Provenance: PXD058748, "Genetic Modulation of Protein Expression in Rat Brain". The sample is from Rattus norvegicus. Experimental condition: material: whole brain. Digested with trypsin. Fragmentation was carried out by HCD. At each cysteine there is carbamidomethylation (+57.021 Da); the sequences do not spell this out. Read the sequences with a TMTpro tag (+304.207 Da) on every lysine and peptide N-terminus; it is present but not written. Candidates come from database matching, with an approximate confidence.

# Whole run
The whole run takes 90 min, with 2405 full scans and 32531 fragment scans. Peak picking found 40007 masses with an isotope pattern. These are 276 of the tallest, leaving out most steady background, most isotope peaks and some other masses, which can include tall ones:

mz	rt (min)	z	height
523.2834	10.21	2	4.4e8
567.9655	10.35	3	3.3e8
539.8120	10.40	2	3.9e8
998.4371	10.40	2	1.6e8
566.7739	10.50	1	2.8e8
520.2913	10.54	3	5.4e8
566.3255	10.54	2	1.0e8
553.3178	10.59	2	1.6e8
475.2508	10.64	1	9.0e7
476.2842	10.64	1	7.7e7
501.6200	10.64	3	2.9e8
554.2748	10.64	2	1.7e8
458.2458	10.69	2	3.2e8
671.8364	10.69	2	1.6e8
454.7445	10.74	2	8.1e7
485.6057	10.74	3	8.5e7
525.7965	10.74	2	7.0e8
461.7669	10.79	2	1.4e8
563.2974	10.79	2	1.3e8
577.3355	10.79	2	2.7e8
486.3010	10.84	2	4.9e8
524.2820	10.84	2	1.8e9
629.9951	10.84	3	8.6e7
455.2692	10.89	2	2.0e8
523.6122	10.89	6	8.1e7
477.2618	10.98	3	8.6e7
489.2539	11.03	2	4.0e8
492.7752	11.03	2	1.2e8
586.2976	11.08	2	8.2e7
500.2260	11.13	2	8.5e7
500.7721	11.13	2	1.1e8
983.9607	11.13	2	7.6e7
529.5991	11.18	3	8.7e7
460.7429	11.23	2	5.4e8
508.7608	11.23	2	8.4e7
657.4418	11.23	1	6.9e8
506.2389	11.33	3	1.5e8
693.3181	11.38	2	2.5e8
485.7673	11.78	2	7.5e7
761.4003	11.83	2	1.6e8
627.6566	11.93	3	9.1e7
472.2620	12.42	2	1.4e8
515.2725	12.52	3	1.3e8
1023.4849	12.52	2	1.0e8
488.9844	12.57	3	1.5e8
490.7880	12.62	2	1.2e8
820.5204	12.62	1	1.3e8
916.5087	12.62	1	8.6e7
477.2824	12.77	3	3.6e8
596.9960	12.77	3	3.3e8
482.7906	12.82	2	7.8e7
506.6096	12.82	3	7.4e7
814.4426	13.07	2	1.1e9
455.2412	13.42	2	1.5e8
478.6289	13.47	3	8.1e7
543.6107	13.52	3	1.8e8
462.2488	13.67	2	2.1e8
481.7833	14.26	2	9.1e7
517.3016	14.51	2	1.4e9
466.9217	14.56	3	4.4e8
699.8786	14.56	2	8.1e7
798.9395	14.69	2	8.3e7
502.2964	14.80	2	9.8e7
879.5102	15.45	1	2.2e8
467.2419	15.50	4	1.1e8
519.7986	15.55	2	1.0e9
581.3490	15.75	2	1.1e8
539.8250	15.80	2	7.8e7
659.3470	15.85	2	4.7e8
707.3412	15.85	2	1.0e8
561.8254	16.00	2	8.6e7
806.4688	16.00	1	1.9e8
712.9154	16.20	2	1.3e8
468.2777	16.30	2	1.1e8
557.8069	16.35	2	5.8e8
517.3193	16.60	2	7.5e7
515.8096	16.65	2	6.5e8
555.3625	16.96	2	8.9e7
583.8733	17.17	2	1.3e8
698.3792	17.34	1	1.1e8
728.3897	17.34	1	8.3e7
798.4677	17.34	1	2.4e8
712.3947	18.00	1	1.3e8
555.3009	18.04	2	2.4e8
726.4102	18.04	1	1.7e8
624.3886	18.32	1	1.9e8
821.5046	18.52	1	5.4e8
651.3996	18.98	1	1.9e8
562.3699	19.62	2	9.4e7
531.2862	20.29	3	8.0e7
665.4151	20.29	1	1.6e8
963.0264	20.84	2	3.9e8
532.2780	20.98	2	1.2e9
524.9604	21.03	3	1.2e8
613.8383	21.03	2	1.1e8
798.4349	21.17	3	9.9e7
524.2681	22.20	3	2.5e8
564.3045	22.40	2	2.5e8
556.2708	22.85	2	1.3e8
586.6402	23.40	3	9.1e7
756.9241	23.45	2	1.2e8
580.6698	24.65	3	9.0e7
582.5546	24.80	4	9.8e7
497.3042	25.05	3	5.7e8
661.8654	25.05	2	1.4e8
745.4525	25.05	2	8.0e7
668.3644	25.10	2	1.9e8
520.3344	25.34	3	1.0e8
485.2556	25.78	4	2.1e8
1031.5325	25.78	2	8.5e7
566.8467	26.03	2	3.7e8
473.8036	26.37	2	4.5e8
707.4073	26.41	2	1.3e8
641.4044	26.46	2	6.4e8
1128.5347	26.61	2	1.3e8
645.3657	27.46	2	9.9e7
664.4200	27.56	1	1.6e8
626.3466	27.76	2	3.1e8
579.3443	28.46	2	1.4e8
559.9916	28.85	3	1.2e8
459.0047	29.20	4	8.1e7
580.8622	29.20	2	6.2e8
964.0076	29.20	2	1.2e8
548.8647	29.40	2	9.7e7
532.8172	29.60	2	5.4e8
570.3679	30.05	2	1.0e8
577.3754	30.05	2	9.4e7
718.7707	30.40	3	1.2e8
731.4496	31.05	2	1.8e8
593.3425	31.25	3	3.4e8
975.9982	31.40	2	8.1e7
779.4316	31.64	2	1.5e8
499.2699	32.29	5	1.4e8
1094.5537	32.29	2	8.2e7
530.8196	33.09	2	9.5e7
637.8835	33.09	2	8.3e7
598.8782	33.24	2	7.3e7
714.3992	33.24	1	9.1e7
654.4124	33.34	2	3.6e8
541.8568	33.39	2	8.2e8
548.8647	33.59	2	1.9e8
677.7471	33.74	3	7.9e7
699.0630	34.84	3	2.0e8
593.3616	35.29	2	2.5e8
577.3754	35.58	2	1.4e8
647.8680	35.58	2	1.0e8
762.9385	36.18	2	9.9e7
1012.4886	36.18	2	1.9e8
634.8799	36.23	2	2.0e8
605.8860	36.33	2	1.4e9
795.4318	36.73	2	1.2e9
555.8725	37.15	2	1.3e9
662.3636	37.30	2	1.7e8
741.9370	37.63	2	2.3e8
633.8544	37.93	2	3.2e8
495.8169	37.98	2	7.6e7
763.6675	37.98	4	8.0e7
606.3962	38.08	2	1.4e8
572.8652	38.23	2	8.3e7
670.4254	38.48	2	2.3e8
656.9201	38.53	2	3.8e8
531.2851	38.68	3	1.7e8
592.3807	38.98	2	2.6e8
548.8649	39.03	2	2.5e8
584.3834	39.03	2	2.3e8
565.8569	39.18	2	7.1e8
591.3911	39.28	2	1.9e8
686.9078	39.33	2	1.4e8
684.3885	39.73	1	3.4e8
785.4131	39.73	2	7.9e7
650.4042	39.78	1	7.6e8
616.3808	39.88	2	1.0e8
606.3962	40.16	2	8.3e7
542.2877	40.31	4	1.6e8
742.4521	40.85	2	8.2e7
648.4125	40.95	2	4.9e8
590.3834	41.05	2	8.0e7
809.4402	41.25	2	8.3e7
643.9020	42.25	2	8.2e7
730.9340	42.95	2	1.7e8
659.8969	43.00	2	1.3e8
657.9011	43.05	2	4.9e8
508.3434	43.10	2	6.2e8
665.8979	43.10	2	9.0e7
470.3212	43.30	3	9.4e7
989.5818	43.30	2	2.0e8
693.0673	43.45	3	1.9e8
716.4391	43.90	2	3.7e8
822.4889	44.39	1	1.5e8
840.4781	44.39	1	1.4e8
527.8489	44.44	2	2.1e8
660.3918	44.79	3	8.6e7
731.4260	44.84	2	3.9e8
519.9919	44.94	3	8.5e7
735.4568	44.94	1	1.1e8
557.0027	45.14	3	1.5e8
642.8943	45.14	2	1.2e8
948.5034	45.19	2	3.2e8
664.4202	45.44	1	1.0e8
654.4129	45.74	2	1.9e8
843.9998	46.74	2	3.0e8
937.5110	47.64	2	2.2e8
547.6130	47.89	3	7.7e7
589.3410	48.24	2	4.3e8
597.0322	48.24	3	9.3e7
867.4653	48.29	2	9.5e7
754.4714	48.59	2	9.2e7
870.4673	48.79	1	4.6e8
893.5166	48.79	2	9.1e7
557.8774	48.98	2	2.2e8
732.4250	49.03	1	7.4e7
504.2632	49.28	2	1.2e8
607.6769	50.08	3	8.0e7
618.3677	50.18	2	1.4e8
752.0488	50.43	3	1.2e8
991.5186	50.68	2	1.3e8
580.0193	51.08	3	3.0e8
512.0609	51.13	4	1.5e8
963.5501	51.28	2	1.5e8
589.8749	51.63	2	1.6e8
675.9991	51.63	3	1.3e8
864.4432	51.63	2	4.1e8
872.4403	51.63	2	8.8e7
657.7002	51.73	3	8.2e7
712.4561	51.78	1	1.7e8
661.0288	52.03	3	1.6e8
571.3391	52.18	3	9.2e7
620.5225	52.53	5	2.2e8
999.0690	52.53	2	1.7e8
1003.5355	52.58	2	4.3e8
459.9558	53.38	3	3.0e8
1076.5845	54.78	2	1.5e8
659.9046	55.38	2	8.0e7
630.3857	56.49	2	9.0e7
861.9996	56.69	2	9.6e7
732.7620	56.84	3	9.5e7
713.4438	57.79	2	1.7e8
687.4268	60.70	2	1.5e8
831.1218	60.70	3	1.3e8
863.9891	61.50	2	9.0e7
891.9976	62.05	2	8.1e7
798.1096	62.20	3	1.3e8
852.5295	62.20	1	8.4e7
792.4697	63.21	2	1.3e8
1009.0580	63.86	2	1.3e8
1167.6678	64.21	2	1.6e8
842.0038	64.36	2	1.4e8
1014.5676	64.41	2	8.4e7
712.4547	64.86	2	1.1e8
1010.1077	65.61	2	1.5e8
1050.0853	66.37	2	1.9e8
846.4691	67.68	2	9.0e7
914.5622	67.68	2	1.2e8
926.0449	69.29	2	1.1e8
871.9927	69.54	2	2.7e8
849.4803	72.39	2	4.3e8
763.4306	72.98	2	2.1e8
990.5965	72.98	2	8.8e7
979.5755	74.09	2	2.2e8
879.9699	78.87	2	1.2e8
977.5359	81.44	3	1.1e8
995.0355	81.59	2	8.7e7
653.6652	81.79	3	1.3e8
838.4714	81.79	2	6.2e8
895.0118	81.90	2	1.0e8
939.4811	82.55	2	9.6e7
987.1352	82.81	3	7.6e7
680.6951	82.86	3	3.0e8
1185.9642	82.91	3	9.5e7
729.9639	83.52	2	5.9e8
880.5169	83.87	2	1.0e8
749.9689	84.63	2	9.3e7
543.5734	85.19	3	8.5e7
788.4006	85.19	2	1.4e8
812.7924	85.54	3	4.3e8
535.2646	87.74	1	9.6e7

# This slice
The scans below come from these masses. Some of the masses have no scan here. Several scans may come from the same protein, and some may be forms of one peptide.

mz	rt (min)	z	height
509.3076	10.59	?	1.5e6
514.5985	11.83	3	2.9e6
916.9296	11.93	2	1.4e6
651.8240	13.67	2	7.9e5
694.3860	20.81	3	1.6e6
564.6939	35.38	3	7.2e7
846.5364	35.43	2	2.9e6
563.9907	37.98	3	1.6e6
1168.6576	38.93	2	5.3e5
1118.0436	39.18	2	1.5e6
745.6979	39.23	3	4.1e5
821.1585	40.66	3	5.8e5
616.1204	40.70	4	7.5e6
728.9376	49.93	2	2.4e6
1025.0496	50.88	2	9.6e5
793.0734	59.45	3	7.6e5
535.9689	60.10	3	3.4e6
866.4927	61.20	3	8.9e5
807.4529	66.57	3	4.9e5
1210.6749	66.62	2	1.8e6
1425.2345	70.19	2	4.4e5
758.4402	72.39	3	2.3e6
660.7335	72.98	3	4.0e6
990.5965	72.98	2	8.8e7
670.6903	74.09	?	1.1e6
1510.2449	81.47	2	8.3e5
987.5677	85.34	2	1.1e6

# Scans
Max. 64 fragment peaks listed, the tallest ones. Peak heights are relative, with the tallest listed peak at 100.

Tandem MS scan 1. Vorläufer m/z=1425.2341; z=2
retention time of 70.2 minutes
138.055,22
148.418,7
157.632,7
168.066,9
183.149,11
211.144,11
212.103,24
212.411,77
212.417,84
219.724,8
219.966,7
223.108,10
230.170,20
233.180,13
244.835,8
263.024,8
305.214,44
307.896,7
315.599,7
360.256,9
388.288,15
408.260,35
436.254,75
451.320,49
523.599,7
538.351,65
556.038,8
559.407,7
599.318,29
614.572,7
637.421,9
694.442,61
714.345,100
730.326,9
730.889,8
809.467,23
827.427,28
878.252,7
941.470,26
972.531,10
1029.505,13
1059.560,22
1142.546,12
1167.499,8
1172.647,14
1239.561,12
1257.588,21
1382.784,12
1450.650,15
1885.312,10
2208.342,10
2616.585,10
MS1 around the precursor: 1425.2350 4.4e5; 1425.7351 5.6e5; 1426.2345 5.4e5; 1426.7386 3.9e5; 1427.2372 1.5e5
Candidate: MYDLNSNNPNPIISYDGVSK [very strong]
Fragment matches:
- b3, 714.345
- b1, 436.254
- y2, 538.351
- y4, 694.442
- y1, 451.320
- tag ion, 305.214
- a1, 408.260
- b2, 599.318
- b4, 827.427
- b5, 941.470
- int(NP), 212.103
- y5, 809.467
- y7, 1059.560
- b10-NH3, 1450.650
- y8, 1172.647
- b8-NH3, 1239.561
- y10, 1382.784
- b7, 1142.546
- int(PI), 211.144
- int(PI-CO), 183.149
- y6, 972.531
- y3, 637.421

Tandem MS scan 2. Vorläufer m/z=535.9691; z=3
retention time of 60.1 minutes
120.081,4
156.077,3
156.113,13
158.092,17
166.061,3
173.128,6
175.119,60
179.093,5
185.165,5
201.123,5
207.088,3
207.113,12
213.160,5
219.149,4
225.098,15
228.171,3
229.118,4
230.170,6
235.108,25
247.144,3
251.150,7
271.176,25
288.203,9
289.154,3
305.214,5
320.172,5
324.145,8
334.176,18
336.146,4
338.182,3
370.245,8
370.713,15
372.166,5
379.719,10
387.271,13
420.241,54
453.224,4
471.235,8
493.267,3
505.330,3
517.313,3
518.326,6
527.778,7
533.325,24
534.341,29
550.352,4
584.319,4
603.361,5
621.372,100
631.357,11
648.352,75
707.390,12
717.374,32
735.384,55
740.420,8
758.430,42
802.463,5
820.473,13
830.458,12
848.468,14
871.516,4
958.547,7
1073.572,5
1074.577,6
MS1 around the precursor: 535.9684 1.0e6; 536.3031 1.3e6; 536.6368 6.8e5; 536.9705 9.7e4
Candidate: DLDSLHSFVLR [very strong]
Fragment matches:
- y5, 621.372
- b3, 648.352
- y1, 175.119
- b4, 735.384
- b1, 420.241
- y6, 758.430
- b4-H2O, 717.374
- y4, 534.341
- int(SF), 235.108
- y2-NH3, 271.176
- b2, 533.325
- int(SFV), 334.176
- y1-NH3, 158.092
- int(HS), 225.098
- y6-H2O^2, 370.713
- b5, 848.468
- a5, 820.473
- y3, 387.271
- int(SF-CO), 207.113
- b10-H2O^2, 707.390
- b5-H2O, 830.458
- y6^2, 379.719
- y2, 288.203
- int(HSFV), 471.235
- y6-H2O, 740.420
- y3-NH3, 370.245
- int(LH), 251.150
- y8, 958.547
- b7-H2O^2, 527.778
- int(SL-CO), 173.128
- y9 M+1, 1074.577
- int(VL-CO), 185.165
- int(HSF), 372.166
- y5-H2O, 603.361
- y9, 1073.572
- int(VL), 213.160
- tag ion, 305.214
- int(SLH-H2O), 320.172
- int(SL), 201.123
- y7, 871.516
- imm F, 120.081
- int(LD), 229.118
- int(FV-CO), 219.149
- b6^2, 493.267
- int(FV), 247.144
- a2, 505.330
- int(HS-H2O), 207.088
- int(SLH), 338.182
- y4-NH3, 517.313

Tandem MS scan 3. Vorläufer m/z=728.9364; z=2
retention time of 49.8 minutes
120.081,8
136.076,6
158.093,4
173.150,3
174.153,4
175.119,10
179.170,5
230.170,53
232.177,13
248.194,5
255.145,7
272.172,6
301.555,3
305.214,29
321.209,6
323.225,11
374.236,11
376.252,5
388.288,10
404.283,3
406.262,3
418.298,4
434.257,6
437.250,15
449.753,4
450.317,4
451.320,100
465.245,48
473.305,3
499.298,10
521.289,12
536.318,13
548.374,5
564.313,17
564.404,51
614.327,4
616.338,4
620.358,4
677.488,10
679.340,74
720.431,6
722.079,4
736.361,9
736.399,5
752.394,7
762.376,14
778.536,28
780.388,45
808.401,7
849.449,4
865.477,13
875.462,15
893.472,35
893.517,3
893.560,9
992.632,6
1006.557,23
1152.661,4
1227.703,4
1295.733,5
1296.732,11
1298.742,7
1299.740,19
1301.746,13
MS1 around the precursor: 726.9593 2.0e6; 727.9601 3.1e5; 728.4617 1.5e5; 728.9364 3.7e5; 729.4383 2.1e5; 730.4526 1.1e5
Candidate: CVDTILK [moderate]; else CVDTLLK [very weak]
Fragment matches under the best match:
- y1, 451.320
- b3, 679.340
- y2, 564.404
- b1, 465.245
- b4, 780.388
- b5, 893.472
- tag ion, 305.214
- y4, 778.536
- b6, 1006.557
- b2, 564.313
- a1, 437.250
- b5-H2O, 875.462
- b4-H2O, 762.376
- a5, 865.477
- a2, 536.318
- y3, 677.488
- y5, 893.560
- a4, 752.394
- y6, 992.632
- p-NH3^2, 720.431

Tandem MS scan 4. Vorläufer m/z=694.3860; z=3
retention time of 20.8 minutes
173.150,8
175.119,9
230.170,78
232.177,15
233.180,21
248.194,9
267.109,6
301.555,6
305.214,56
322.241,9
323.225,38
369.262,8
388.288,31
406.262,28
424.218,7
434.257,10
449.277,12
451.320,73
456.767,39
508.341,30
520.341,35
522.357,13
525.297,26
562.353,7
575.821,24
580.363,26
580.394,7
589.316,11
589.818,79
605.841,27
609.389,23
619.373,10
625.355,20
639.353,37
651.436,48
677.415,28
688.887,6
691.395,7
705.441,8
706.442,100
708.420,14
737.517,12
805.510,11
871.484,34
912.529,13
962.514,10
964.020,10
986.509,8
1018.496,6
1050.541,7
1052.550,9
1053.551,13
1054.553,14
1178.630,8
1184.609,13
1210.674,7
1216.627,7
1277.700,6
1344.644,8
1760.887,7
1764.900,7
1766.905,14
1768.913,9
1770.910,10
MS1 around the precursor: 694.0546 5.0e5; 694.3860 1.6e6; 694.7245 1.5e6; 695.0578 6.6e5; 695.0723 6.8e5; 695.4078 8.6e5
Candidate: KCPTDYQEK [very strong]
Fragment matches:
- y1, 451.320
- tag ion, 305.214
- y4, 871.484
- b5^2, 605.841
- y2, 580.363
- y3, 708.420
- y7, 1184.609
- b2^2, 449.277
- b1, 737.517
- y8, 1344.644
- b1^2, 369.262
- y5, 986.509
- b5, 1210.674
- y2-H2O, 562.353
- y3-NH3, 691.395

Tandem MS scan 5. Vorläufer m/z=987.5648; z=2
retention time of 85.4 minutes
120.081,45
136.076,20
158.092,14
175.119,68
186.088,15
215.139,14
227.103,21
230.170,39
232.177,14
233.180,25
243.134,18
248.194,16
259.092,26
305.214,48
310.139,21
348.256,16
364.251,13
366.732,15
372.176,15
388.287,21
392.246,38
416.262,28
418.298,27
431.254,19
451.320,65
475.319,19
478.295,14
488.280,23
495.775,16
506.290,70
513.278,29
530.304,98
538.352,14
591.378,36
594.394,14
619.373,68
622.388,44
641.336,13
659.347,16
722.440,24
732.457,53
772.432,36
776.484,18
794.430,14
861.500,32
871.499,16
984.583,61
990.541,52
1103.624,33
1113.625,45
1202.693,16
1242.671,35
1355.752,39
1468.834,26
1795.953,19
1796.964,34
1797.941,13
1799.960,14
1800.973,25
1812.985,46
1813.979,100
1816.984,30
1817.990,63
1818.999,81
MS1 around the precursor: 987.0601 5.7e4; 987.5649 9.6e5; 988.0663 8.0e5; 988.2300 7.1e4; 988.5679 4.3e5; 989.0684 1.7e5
Candidate: SNLLEELVLENAGLR [very strong]
Fragment matches:
- y5, 530.304
- b2, 506.290
- b3, 619.373
- y1, 175.119
- y9, 984.583
- b4, 732.457
- b6, 990.541
- tag ion, 305.214
- y10, 1113.625
- y12, 1355.752
- b1, 392.246
- y7, 772.432
- a3, 591.378
- y11, 1242.671
- b7, 1103.624
- b5, 861.500
- y5-NH3, 513.278
- y4, 416.262
- int(EE), 259.092
- y13, 1468.834
- b2-H2O, 488.280
- int(LE), 243.134
- y6, 659.347
- y8, 871.499
- b8, 1202.693
- int(NA), 186.088
- int(LEE), 372.176
- int(LE-CO), 215.139
- y1-NH3, 158.092
- a2, 478.295
- a1, 364.251
- y6-H2O, 641.336

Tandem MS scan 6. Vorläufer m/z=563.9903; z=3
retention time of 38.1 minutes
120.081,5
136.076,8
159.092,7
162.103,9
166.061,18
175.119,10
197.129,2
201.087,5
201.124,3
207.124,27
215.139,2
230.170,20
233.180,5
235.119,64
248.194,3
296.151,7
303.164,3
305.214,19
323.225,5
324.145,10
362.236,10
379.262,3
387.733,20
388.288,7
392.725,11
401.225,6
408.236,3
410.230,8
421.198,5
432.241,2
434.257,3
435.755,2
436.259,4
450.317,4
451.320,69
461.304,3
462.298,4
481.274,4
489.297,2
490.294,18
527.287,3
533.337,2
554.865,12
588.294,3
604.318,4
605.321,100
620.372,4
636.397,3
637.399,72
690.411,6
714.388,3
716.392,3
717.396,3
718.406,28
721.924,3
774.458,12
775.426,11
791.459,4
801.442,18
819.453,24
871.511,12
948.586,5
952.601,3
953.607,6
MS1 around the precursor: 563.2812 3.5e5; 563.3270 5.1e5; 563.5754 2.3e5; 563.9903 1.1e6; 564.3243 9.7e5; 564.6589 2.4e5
Candidate: GQDLTPHWK [very strong]
Fragment matches:
- b3, 605.321
- y2, 637.399
- y1, 451.320
- int(PH), 235.119
- b4, 718.406
- int(PH-CO), 207.124
- b5, 819.453
- y3^2, 387.733
- tag ion, 305.214
- b2, 490.294
- b5-H2O, 801.442
- y3, 774.458
- y4, 871.511
- b1, 362.236
- int(HW), 324.145
- imm W, 159.092
- int(HW-CO), 296.151
- a4, 690.411
- int(PHW), 421.198
- a2, 462.298
- a5, 791.459
- y2-NH3, 620.372
- y4^2, 436.259
- b3-NH3, 588.294
- b7^2, 527.287
- int(LT), 215.139
- int(LT-H2O), 197.129

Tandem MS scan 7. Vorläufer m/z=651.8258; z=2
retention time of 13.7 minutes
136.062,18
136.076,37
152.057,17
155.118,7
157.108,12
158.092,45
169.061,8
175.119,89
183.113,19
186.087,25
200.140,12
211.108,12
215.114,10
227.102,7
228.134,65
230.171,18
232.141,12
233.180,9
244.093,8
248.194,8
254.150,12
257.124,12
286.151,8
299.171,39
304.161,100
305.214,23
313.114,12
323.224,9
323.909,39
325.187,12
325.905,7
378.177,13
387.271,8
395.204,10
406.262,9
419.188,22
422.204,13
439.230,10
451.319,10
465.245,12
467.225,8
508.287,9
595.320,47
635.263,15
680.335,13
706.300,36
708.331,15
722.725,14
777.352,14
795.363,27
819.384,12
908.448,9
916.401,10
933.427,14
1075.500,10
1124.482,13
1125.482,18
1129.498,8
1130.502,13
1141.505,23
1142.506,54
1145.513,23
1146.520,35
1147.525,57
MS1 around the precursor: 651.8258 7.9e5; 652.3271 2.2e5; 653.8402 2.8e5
Candidate: CNESLYGR [very strong]
Fragment matches:
- y1, 175.119
- y5, 595.320
- y1-NH3, 158.092
- imm Y, 136.076
- b4, 795.363
- tag ion, 305.214
- b3, 708.331
- b4-H2O, 777.352
- a3, 680.335
- y3-NH3, 378.177
- b1, 465.245
- y2, 232.141
- y1-H2O, 157.108
- y2-NH3, 215.114
- y3, 395.204
- y4, 508.287
- b5, 908.448

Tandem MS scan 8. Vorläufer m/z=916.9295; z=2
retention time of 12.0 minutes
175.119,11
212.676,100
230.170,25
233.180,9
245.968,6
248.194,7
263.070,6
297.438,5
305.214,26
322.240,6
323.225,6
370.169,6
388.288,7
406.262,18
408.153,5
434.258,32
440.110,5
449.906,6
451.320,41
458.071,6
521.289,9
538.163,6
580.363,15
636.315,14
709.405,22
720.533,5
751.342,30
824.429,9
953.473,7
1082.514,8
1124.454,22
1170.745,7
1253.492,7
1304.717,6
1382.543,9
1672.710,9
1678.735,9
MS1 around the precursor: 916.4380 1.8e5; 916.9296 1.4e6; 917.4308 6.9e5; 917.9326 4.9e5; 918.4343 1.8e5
Candidate: ESDDEEDEEK [very strong]
Fragment matches:
- y1, 451.320
- b1, 434.258
- b4, 751.342
- tag ion, 305.214
- b7, 1124.454
- y3, 709.405
- a1, 406.262
- y2, 580.363
- b3, 636.315
- b2, 521.289
- b9, 1382.543
- y4, 824.429
- y6, 1082.514
- y5, 953.473
- b8, 1253.492

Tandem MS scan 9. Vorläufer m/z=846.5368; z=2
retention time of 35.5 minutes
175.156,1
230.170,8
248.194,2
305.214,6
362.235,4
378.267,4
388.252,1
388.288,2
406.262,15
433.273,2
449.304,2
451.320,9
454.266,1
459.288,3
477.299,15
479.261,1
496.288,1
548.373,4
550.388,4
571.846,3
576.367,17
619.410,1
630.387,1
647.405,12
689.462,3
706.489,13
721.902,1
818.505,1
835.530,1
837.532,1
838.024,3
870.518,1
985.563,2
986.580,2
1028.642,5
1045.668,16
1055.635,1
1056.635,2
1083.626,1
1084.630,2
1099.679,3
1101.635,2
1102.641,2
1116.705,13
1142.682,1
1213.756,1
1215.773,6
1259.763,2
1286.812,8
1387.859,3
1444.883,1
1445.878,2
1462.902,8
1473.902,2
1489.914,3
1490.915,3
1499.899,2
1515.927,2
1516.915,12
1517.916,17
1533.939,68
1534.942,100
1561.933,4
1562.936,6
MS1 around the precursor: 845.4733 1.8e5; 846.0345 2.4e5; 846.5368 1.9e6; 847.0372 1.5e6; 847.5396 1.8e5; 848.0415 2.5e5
Candidate: TAVAPIERVK [very strong]
Fragment matches:
- b3, 576.367
- y6, 1045.668
- b2, 477.299
- b1, 406.262
- y3, 706.489
- y7, 1116.705
- b4, 647.405
- y1, 451.320
- y9, 1286.812
- tag ion, 305.214
- y8, 1215.773
- y6-NH3, 1028.642
- a3, 548.373
- y2, 550.388
- a1, 378.267
- p-NH3^2, 838.024
- b2-H2O, 459.288
- y3-NH3, 689.462
- y7-NH3, 1099.679
- b8^2, 571.846
- a2, 449.304
- b7, 986.580
- y4-NH3, 818.505
- int(PIER), 496.288
- y4, 835.530
- b8, 1142.682
- p-H2O^2, 837.532
- a4, 619.410

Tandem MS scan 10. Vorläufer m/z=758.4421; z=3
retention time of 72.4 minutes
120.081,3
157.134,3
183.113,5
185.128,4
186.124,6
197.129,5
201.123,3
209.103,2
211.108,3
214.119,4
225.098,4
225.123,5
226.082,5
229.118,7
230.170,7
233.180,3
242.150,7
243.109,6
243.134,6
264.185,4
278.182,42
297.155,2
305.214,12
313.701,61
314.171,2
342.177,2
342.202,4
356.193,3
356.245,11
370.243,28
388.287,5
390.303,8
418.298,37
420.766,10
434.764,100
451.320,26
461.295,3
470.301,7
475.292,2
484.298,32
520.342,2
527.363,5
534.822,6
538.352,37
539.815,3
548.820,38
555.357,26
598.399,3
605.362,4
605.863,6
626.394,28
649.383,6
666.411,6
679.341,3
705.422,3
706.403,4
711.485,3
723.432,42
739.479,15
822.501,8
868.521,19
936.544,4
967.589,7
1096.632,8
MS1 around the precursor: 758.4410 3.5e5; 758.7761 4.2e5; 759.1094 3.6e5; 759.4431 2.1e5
Candidate: IHALEVELQNVGQSK [very strong]
Fragment matches:
- b5^2, 434.764
- b3^2, 313.701
- b2^2, 278.182
- y4, 723.432
- b7^2, 548.820
- b1, 418.298
- y2, 538.352
- b6^2, 484.298
- b4^2, 370.243
- b3, 626.394
- b2, 555.357
- y1, 451.320
- b5, 868.521
- b4, 739.479
- tag ion, 305.214
- a1, 390.303
- y5, 822.501
- b7, 1096.632
- b6, 967.589
- int(LQ), 242.150
- int(EV), 229.118
- int(LE), 243.134
- int(QN), 243.109
- y3-NH3, 649.383
- int(NV-CO), 186.124
- y3, 666.411
- b8^2 M+1, 605.863
- int(LE-H2O), 225.123
- a2, 527.363
- int(LEV), 342.202
- b8^2, 605.362
- int(AL), 185.128
- y6, 936.544
- int(NV), 214.119
- y4-NH3, 706.403
- a3, 598.399
- int(EV-CO), 201.123
- int(AL-CO), 157.134
- a4, 711.485
- b7-H2O^2, 539.815
- int(EV-H2O), 211.108
- int(LQN), 356.193
- y4-H2O, 705.422
- int(QNV), 342.177
- int(ALE), 314.171
- int(HA), 209.103
- b6-H2O^2, 475.292
- y2-H2O, 520.342

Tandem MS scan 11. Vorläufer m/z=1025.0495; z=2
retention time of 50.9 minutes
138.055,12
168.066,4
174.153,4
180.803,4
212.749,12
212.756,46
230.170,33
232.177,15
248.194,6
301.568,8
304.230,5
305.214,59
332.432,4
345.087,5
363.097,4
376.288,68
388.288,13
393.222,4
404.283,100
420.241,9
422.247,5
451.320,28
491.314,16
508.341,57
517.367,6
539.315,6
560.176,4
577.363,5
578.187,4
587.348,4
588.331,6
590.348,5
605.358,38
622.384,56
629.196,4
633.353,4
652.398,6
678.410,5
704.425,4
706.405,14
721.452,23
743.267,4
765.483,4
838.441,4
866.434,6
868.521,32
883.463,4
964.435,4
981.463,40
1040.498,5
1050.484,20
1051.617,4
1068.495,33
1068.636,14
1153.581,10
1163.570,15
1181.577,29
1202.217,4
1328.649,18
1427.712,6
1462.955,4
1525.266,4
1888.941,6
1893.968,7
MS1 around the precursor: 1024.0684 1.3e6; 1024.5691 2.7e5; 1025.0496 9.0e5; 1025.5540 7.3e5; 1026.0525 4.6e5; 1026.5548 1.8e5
Candidate: VSNTCDSIFVNGK [very strong]
Fragment matches:
- b1, 404.283
- a1, 376.288
- tag ion, 305.214
- y2, 508.341
- y3, 622.384
- b6, 981.463
- b3, 605.358
- b7, 1068.495
- y5, 868.521
- b8, 1181.577
- y1, 451.320
- y4, 721.452
- b7-H2O, 1050.484
- b9, 1328.649
- b2, 491.314
- b8-H2O, 1163.570
- y7, 1068.636
- b4, 706.405
- a8, 1153.581
- b10, 1427.712
- b5, 866.434
- b3-NH3, 588.331
- int(CDS-H2O), 345.087
- a7, 1040.498
- a4, 678.410
- a3, 577.363
- y7-NH3, 1051.617
- b6-NH3, 964.435
- b3-H2O, 587.348
- a5, 838.441
- int(CDS), 363.097
- y4-NH3, 704.425

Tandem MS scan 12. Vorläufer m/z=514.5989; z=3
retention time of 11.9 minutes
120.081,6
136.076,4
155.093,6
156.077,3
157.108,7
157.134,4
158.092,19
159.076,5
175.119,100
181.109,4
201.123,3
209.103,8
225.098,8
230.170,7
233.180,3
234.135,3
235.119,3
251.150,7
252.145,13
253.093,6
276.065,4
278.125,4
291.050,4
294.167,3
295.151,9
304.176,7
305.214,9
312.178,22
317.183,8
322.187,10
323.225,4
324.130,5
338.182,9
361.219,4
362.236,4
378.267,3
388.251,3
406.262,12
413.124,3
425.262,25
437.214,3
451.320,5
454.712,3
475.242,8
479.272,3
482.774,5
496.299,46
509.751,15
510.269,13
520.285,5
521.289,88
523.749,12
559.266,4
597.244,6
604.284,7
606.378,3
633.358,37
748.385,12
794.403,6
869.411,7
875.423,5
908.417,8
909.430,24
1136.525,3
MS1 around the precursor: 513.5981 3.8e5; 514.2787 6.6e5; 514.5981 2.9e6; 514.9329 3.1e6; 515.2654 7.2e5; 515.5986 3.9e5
Candidate: TDLCDHALHR [very strong]
Fragment matches:
- y1, 175.119
- b2, 521.289
- y4, 496.299
- y5, 633.358
- y3, 425.262
- b5, 909.430
- y2, 312.178
- y1-NH3, 158.092
- b1, 406.262
- b6^2, 523.749
- y6, 748.385
- int(HAL), 322.187
- y2-NH3, 295.151
- tag ion, 305.214
- int(DH-CO), 225.098
- y7, 908.417
- int(HA), 209.103
- y5^2, 317.183
- int(LH), 251.150
- y1-H2O, 157.108
- b4, 794.403
- int(DH), 253.093
- int(DHA), 324.130
- b7^2, 559.266
- int(CD), 276.065
- int(HA-CO), 181.109
- y4-NH3, 479.272
- int(DHAL), 437.214
- a3, 606.378
- y9, 1136.525
- y7^2, 454.712
- y2-H2O, 294.167
- int(CDH), 413.124
- a1, 378.267

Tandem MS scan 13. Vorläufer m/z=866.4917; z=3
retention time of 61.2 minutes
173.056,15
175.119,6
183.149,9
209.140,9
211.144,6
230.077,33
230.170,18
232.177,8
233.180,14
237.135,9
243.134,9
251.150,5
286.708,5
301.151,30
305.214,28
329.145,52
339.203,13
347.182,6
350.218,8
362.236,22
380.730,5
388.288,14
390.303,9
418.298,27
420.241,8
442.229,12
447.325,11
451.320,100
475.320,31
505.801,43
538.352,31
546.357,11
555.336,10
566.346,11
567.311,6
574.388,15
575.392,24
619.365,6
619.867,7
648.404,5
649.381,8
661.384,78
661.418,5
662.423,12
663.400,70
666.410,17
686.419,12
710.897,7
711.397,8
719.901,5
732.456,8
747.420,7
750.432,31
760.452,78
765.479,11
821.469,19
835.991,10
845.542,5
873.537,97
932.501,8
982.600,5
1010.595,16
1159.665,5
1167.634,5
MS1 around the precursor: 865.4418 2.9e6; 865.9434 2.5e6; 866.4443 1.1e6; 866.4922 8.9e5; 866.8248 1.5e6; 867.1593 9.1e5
Candidate: LQDVIHVQGGSPLQASPDK [very strong]
Fragment matches:
- y1, 451.320
- b5, 873.537
- b4, 760.452
- b3, 661.384
- y3, 663.400
- b6^2, 505.801
- y4, 750.432
- tag ion, 305.214
- b1, 418.298
- y5, 821.469
- b6, 1010.595
- int(PLQ), 339.203
- b2, 546.357
- y2, 566.346
- b7^2, 555.336
- int(HV), 237.135
- a1, 390.303
- int(PL-CO), 183.149
- int(HV-CO), 209.140
- y6-NH3, 932.501
- b11-H2O^2 M+1, 711.397
- int(VIH), 350.218
- a4, 732.456
- b8^2 M+1, 619.867
- b11-H2O^2, 710.897
- b8^2, 619.365
- int(PL), 211.144
- y8, 1159.665
- a5, 845.542
- a6, 982.600
- int(IH), 251.150
- b11^2, 719.901

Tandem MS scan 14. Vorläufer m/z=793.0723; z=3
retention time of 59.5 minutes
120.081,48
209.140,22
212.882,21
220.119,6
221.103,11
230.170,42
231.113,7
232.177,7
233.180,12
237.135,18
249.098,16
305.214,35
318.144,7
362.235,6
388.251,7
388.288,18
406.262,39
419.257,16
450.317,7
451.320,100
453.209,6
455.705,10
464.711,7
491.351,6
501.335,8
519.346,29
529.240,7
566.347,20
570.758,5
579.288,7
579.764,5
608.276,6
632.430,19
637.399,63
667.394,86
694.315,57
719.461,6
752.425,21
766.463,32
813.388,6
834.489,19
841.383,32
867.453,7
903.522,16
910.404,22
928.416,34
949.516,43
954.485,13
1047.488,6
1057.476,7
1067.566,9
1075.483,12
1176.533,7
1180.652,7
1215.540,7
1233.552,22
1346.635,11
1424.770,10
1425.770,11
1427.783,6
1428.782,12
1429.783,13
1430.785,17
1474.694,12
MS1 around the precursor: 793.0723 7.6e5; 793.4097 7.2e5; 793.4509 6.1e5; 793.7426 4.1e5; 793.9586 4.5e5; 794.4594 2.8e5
Candidate: NCDFSFTGLQHVTDK [very strong]
Fragment matches:
- y1, 451.320
- y3, 667.394
- b3, 694.315
- imm F, 120.081
- tag ion, 305.214
- b5, 928.416
- b4, 841.383
- y4, 766.463
- b5-H2O, 910.404
- b8, 1233.552
- int(HV-CO), 209.140
- y2, 566.347
- int(HV), 237.135
- b1, 419.257
- y5, 903.522
- b6, 1075.483
- b10, 1474.694
- b9, 1346.635
- b8-H2O, 1215.540
- b6-H2O, 1057.476
- b2, 579.288
- b7, 1176.533
- a4, 813.388
- a6, 1047.488
- int(HVTD), 453.209
Likely co-fragmented peptide: TILSDDWK (2+), giving b2 519.346, b3 632.430, y2 637.399, b4 719.461, y3 752.425, b5 834.489, y4 867.453, b6 949.516, y5 954.485, y6 1067.566, y7 1180.652

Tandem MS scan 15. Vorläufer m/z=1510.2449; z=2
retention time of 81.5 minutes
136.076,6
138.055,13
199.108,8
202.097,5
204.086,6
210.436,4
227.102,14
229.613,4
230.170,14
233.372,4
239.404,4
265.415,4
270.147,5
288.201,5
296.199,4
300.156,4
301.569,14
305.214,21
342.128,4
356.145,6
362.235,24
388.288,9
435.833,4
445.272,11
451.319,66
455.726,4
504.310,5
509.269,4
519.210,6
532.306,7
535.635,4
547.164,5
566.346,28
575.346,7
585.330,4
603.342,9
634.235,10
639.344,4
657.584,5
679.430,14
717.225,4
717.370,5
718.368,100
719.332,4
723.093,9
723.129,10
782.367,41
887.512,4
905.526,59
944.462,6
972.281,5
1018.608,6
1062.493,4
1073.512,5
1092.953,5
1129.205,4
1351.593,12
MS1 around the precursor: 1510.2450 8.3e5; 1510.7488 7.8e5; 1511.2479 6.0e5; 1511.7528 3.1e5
Candidate: GM(+15.99)SADPEEYDLADLSSLPEIDK [strong]
Fragment matches:
- b5-CH4SO, 718.368
- y1, 451.319
- y5, 905.526
- b5, 782.367
- y2, 566.346
- b1, 362.235
- tag ion, 305.214
- y3, 679.430
- b10-CH4SO, 1351.593
- b2-CH4SO, 445.272
- int(PEEYD), 634.235
- b4-CH4SO, 603.342
- b3-CH4SO, 532.306
- b7-CH4SO, 944.462
- int(PEE), 356.145
- int(PEEY), 519.210
- y6, 1018.608
- imm Y, 136.076
- b8-CH4SO, 1073.512
- int(DPE), 342.128
- b2, 509.269
- int(DLA), 300.156
- y5-H2O, 887.512

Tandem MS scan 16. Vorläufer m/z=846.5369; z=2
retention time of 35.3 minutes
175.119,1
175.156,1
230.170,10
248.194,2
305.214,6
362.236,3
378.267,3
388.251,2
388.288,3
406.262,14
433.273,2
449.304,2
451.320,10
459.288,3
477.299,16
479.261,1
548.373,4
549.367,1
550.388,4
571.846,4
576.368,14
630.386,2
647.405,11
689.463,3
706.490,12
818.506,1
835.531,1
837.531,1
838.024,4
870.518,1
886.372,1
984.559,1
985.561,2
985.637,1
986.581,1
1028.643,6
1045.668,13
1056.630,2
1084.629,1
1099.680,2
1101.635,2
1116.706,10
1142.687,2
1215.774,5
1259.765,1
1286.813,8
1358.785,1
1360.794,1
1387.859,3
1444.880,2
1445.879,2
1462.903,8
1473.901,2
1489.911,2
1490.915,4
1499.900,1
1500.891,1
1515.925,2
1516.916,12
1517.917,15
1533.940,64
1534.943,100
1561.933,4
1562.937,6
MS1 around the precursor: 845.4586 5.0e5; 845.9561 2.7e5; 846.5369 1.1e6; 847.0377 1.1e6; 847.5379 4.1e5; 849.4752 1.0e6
The same precursor as scan 9 and at about the same time. Recurring here: scan 9's y1, y2, y3, y4, y6, y7, y8 and y9.
Candidate: TAVAPIERVK [very strong]
Fragment matches:
- b2, 477.299
- b3, 576.368
- b1, 406.262
- y6, 1045.668
- y3, 706.490
- b4, 647.405
- y7, 1116.706
- y1, 451.320
- y9, 1286.813
- tag ion, 305.214
- y6-NH3, 1028.643
- y8, 1215.774
- a3, 548.373
- b8^2, 571.846
- y2, 550.388
- p-NH3^2, 838.024
- y3-NH3, 689.463
- a1, 378.267
- b2-H2O, 459.288
- y7-NH3, 1099.680
- a2, 449.304
- b8, 1142.687
- y4, 835.531
- y4-NH3, 818.506
- p-H2O^2, 837.531
- b7, 986.581

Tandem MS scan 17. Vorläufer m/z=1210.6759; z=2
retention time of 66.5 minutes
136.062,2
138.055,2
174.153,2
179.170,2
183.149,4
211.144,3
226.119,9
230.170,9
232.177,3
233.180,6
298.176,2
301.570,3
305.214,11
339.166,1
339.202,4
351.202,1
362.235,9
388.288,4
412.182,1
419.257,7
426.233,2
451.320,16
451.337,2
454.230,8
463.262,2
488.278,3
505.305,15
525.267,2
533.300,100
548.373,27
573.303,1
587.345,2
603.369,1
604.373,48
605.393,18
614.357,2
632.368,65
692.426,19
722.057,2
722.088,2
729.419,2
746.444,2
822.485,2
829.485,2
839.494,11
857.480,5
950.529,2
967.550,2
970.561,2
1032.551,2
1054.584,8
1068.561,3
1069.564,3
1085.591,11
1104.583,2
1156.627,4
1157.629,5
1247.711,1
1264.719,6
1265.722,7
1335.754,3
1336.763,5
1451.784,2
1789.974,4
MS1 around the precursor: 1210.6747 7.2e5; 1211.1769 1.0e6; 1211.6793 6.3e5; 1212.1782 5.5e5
Candidate: GGNVPQLDAPISQFSGPK [very strong]
Fragment matches:
- b3, 533.300
- b4, 632.368
- a4, 604.373
- y2, 548.373
- y4, 692.426
- y3, 605.393
- y1, 451.320
- a3, 505.305
- tag ion, 305.214
- b8, 1085.591
- y5, 839.494
- b1, 362.235
- int(PQ), 226.119
- int(PQLD), 454.230
- y7, 1054.584
- y9 M+1, 1265.722
- b2, 419.257
- y9, 1264.719
- b6, 857.480
- y10 M+1, 1336.763
- b9 M+1, 1157.629
- int(PQL), 339.202
- int(PI-CO), 183.149
- b9, 1156.627
- y10, 1335.754
- b8-NH3 M+1, 1069.564
- int(PI), 211.144
- b8-NH3, 1068.561
- b7, 970.561
- int(PIS), 298.176
- a6, 829.485
- int(PISQ), 426.233
- y6-NH3, 950.529
- b4-H2O, 614.357
- y6, 967.550
- int(PQLDA), 525.267
- b5, 729.419
- int(PISQF), 573.303

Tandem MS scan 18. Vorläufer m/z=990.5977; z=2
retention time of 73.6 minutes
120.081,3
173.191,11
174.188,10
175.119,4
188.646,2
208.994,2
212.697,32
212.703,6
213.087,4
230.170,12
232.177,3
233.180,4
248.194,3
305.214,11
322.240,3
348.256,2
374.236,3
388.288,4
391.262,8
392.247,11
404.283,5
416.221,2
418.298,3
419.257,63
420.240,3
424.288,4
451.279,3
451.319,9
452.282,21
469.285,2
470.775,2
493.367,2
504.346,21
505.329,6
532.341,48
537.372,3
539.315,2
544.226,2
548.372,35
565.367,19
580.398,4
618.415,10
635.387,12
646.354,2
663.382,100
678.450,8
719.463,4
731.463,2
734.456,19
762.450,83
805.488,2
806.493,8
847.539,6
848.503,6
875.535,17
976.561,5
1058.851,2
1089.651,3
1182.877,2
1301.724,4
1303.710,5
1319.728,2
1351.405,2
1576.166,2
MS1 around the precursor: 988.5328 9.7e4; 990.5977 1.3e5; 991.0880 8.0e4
Candidate: SILTEQLETIPK [strong]
Fragment matches:
- y2, 548.372
- tag ion, 305.214
- b1, 392.247
- b3, 618.415
- y1, 451.319
- b2, 505.329
- b5, 848.503
- b6, 976.561
- b9-H2O, 1301.724
- b4, 719.463
- b7, 1089.651
- b9, 1319.728

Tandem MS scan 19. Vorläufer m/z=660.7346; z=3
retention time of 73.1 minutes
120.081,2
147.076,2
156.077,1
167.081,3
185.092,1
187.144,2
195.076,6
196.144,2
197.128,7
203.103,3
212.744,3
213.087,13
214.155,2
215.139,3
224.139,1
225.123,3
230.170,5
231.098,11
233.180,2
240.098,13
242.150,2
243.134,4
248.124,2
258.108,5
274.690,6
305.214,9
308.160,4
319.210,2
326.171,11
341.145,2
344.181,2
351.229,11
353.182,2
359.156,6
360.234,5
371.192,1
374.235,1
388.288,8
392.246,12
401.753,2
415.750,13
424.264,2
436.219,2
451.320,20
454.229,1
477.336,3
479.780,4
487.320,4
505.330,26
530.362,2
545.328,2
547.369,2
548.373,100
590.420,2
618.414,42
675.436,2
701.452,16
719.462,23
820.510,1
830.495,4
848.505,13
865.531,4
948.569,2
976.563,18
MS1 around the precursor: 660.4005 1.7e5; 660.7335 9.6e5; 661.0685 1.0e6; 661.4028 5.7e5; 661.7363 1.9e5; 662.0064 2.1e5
The same neutral mass as scan 18, at another charge and at about the same time. The peaks in common include scan 18's b1, b2, b3, b4, b5, b6, y1 and y2.
Candidate: SILTEQLETIPK [very strong]
Fragment matches:
- y2, 548.373
- b3, 618.414
- b2, 505.330
- b4, 719.462
- y1, 451.320
- b6, 976.563
- b4-H2O, 701.452
- int(TE-H2O), 213.087
- b5, 848.505
- int(EQ-H2O), 240.098
- b1, 392.246
- int(LTE-H2O), 326.171
- int(TE), 231.098
- tag ion, 305.214
- int(LT-H2O), 197.128
- int(TEQ), 359.156
- y2^2, 274.690
- int(EQ), 258.108
- b2-H2O, 487.320
- int(LE), 243.134
- b5-H2O, 830.495
- int(TE-CO), 203.103
- a2, 477.336
- int(LT), 215.139
- int(LE-H2O), 225.123
- int(QL), 242.150
- a3, 590.420
- int(TEQ-H2O), 341.145
- int(QL-CO), 214.155
- int(LT-CO), 187.144
- y2-H2O, 530.362
- a6, 948.569
- int(LTE), 344.181
- int(EQL-H2O), 353.182
- a5, 820.510
- int(EQL), 371.192

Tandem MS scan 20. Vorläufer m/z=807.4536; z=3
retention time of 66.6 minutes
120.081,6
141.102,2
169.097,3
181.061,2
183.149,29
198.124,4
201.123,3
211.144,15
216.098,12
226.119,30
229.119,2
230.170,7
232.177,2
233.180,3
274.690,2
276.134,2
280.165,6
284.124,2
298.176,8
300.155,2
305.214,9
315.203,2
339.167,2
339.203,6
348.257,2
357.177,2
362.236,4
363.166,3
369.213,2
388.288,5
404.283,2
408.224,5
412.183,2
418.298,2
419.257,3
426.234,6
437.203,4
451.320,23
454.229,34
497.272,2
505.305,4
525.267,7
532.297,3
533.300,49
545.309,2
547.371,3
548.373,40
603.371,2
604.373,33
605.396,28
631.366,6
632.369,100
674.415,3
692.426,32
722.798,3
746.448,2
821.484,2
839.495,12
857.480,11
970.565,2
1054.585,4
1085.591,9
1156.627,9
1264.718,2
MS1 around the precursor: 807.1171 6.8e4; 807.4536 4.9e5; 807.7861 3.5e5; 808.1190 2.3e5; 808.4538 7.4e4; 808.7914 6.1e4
The same neutral mass as scan 17, at another charge and at about the same time. The peaks in common include that scan's b9, y1, y2, y3, y4, y5, y7 and y9.
Candidate: GGNVPQLDAPISQFSGPK [very strong]
Fragment matches:
- b4, 632.369
- b3, 533.300
- y2, 548.373
- int(PQLD), 454.229
- a4, 604.373
- y4, 692.426
- int(PQ), 226.119
- int(PI-CO), 183.149
- y3, 605.396
- y1, 451.320
- int(PI), 211.144
- y5, 839.495
- int(SQ), 216.098
- b6, 857.480
- b9, 1156.627
- tag ion, 305.214
- b8, 1085.591
- int(PIS), 298.176
- int(PQLDA), 525.267
- int(PQL), 339.203
- imm F, 120.081
- int(PISQ), 426.234
- int(PIS-H2O), 280.165
- a3, 505.305
- y7, 1054.585
- int(PQ-CO), 198.124
- b1, 362.236
- b2, 419.257
- int(SQF), 363.166
- int(IS), 201.123
- y4-H2O, 674.415
- int(AP), 169.097
- b7, 970.565
- int(LD), 229.119
- int(QLD), 357.177
- y9, 1264.718
- y2^2, 274.690
- y5-H2O, 821.484
- int(LDA), 300.155
- int(QF), 276.134
- int(AP-CO), 141.102
- int(DAP), 284.124
- int(APIS), 369.213

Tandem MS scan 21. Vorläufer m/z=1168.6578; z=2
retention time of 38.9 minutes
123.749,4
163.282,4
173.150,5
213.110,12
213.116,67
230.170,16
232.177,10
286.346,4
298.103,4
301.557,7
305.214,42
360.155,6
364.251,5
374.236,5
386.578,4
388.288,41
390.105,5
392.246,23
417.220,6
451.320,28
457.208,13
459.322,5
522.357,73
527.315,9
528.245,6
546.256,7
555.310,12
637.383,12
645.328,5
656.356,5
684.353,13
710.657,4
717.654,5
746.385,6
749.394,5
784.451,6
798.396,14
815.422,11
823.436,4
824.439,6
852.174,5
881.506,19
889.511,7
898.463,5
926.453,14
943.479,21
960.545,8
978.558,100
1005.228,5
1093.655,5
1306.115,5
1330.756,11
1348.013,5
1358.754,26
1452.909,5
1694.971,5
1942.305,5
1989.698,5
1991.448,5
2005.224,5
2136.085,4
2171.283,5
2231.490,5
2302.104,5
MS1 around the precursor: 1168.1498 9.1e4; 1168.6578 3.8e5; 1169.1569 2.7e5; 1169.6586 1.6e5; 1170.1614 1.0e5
Candidate: SYENQKPPFDAK [very strong]
Fragment matches:
- y6, 978.558
- y2, 522.357
- tag ion, 305.214
- y1, 451.320
- b6, 1358.754
- b1, 392.246
- y5, 881.506
- b5, 926.453
- b4, 798.396
- b3, 684.353
- int(PPFD), 457.208
- y3, 637.383
- b2, 555.310
- a6, 1330.756
- a2, 527.315
- y6-H2O, 960.545
- int(PFD), 360.155
- int(PPFDA), 528.245
- y4, 784.451
- a5, 898.463
- a3, 656.356
- a1, 364.251

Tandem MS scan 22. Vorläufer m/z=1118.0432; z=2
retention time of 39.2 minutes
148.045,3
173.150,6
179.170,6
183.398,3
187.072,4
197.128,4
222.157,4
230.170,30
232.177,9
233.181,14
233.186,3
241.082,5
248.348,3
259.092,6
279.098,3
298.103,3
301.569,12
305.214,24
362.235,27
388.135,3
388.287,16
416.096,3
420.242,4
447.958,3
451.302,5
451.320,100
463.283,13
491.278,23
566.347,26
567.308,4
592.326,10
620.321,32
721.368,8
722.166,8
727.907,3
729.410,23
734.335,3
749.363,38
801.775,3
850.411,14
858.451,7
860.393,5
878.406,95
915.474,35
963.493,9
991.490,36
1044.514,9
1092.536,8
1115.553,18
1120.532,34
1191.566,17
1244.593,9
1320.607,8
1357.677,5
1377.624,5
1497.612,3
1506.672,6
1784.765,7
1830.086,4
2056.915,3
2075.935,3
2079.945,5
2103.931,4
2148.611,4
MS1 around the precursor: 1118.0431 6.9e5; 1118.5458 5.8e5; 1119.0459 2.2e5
Candidate: GEEEEIEAEGEYDK [very strong]
Fragment matches:
- y1, 451.320
- b5, 878.406
- b4, 749.363
- b6, 991.490
- y5, 915.474
- b7, 1120.532
- b3, 620.321
- b1, 362.235
- y2, 566.347
- tag ion, 305.214
- y3, 729.410
- b2, 491.278
- y7, 1115.553
- b8, 1191.566
- a5, 850.411
- a2, 463.283
- a3, 592.326
- y6, 1044.514
- y8, 1244.593
- a6, 963.493
- a4, 721.368
- b9, 1320.607
- a7, 1092.536
- b13, 1784.765
- y4, 858.451
- b11, 1506.672
- int(EE), 259.092
- y9, 1357.677
- int(EE-H2O), 241.082
- b10, 1377.624
- b5-H2O, 860.393
- int(EG), 187.072
- int(YD), 279.098
- int(EEE), 388.135

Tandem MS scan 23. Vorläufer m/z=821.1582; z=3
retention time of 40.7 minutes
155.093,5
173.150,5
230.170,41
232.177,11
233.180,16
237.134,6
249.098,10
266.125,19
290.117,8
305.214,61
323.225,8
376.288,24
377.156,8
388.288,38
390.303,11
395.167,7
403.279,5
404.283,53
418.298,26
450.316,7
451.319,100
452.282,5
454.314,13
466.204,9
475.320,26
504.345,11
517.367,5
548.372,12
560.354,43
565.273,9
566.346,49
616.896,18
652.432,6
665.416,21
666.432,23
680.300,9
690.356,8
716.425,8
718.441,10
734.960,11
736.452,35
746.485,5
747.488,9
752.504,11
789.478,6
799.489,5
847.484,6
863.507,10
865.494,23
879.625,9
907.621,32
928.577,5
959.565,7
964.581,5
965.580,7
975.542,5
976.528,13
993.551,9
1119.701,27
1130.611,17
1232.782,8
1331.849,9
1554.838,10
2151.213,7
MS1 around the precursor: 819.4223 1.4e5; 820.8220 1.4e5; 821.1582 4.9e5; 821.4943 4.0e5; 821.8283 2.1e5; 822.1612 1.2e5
Candidate: VAKPDLVHQEAVDK [very strong]
Fragment matches:
- y1, 451.319
- tag ion, 305.214
- b1, 404.283
- y2, 566.346
- b5^2, 560.354
- y4, 736.452
- b3, 907.621
- b5, 1119.701
- b2, 475.320
- a1, 376.288
- b7^2, 666.432
- y5, 865.494
- y3, 665.416
- int(HQ), 266.125
- b6^2, 616.896
- y7, 1130.611
- y6-NH3, 976.528
- b3^2, 454.314
- b8^2, 734.960
- int(AK), 504.345
- y11, 1554.838
- b10^2, 863.507
- y4-H2O, 718.441
- int(HQEA), 466.204
- b7, 1331.849
- a3, 879.625
- y6, 993.551
- int(HQE-H2O), 377.156
- b6, 1232.782
- int(AKPD), 716.425
- int(PDLVHQ), 690.356
- int(HQE), 395.167
- y5-H2O, 847.484
- int(VH), 237.134
- y6-H2O, 975.542

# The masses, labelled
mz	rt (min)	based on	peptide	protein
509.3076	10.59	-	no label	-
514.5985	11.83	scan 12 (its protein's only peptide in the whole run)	TDLCDHALHR	Cnpy2 (rests on one peptide)
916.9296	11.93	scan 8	ESDDEEDEEK	Tmem132b
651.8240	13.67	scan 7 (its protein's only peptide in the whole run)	CNESLYGR	Fhl3 (rests on one peptide)
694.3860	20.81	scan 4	KCPTDYQEK	Lmbrd2
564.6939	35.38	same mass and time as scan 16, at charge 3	TAVAPIERVK	Slc25a5 (or a close relative)
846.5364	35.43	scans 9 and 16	TAVAPIERVK	Slc25a5 (or a close relative)
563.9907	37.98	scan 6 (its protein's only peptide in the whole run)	GQDLTPHWK	Fam234b (rests on one peptide)
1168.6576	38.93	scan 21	SYENQKPPFDAK	Por
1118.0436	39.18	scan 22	GEEEEIEAEGEYDK	Map2
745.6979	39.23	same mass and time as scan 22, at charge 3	GEEEEIEAEGEYDK	Map2
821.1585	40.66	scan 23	VAKPDLVHQEAVDK	Map2
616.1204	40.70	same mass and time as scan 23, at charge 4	VAKPDLVHQEAVDK	Map2
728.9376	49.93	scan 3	CVDTILK (I or L uncertain)	Lmbrd2
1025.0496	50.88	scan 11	VSNTCDSIFVNGK	Tmem132b
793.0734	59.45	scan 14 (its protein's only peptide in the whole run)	NCDFSFTGLQHVTDK	Osgepl1 (rests on one peptide)
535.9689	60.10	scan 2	DLDSLHSFVLR	Txndc5
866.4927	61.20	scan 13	LQDVIHVQGGSPLQASPDK	Prkg2
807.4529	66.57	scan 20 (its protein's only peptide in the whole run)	GGNVPQLDAPISQFSGPK	Cadps (rests on one peptide)
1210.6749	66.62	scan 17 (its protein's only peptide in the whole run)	GGNVPQLDAPISQFSGPK	Cadps (rests on one peptide)
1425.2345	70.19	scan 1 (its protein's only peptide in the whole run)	MYDLNSNNPNPIISYDGVSK	Mlst8 (rests on one peptide)
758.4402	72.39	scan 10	IHALEVELQNVGQSK	Golga3
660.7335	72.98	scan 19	SILTEQLETIPK	Map2
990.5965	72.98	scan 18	SILTEQLETIPK	Map2
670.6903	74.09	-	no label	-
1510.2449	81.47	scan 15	GM(+15.99)SADPEEYDLADLSSLPEIDK	Por
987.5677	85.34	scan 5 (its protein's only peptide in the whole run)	SNLLEELVLENAGLR	Carmil1 (rests on one peptide)

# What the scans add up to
- Scans 3 and 4: 2 peptides of LMBR1 domain containing 2 (Lmbrd2, D3ZUP8). These scans cover residues 267-282 of its 694 residues.
- Scans 8 and 11: 2 peptides of Transmembrane protein 132B (Tmem132b, A0A0G2K3D9). These scans cover residues 478-490 and 550-559 of its 1078 residues.
- Scans 15 and 21: 2 peptides of NADPH--cytochrome P450 reductase (Por, P00388). These scans cover residues 109-130 and 268-279 of its 678 residues.
- Scans 18, 19, 22 and 23: 3 peptides of Microtubule-associated protein 2 (Map2, P15146). These scans cover residues 1121-1134, 1241-1254 and 1404-1415 of its 1861 residues.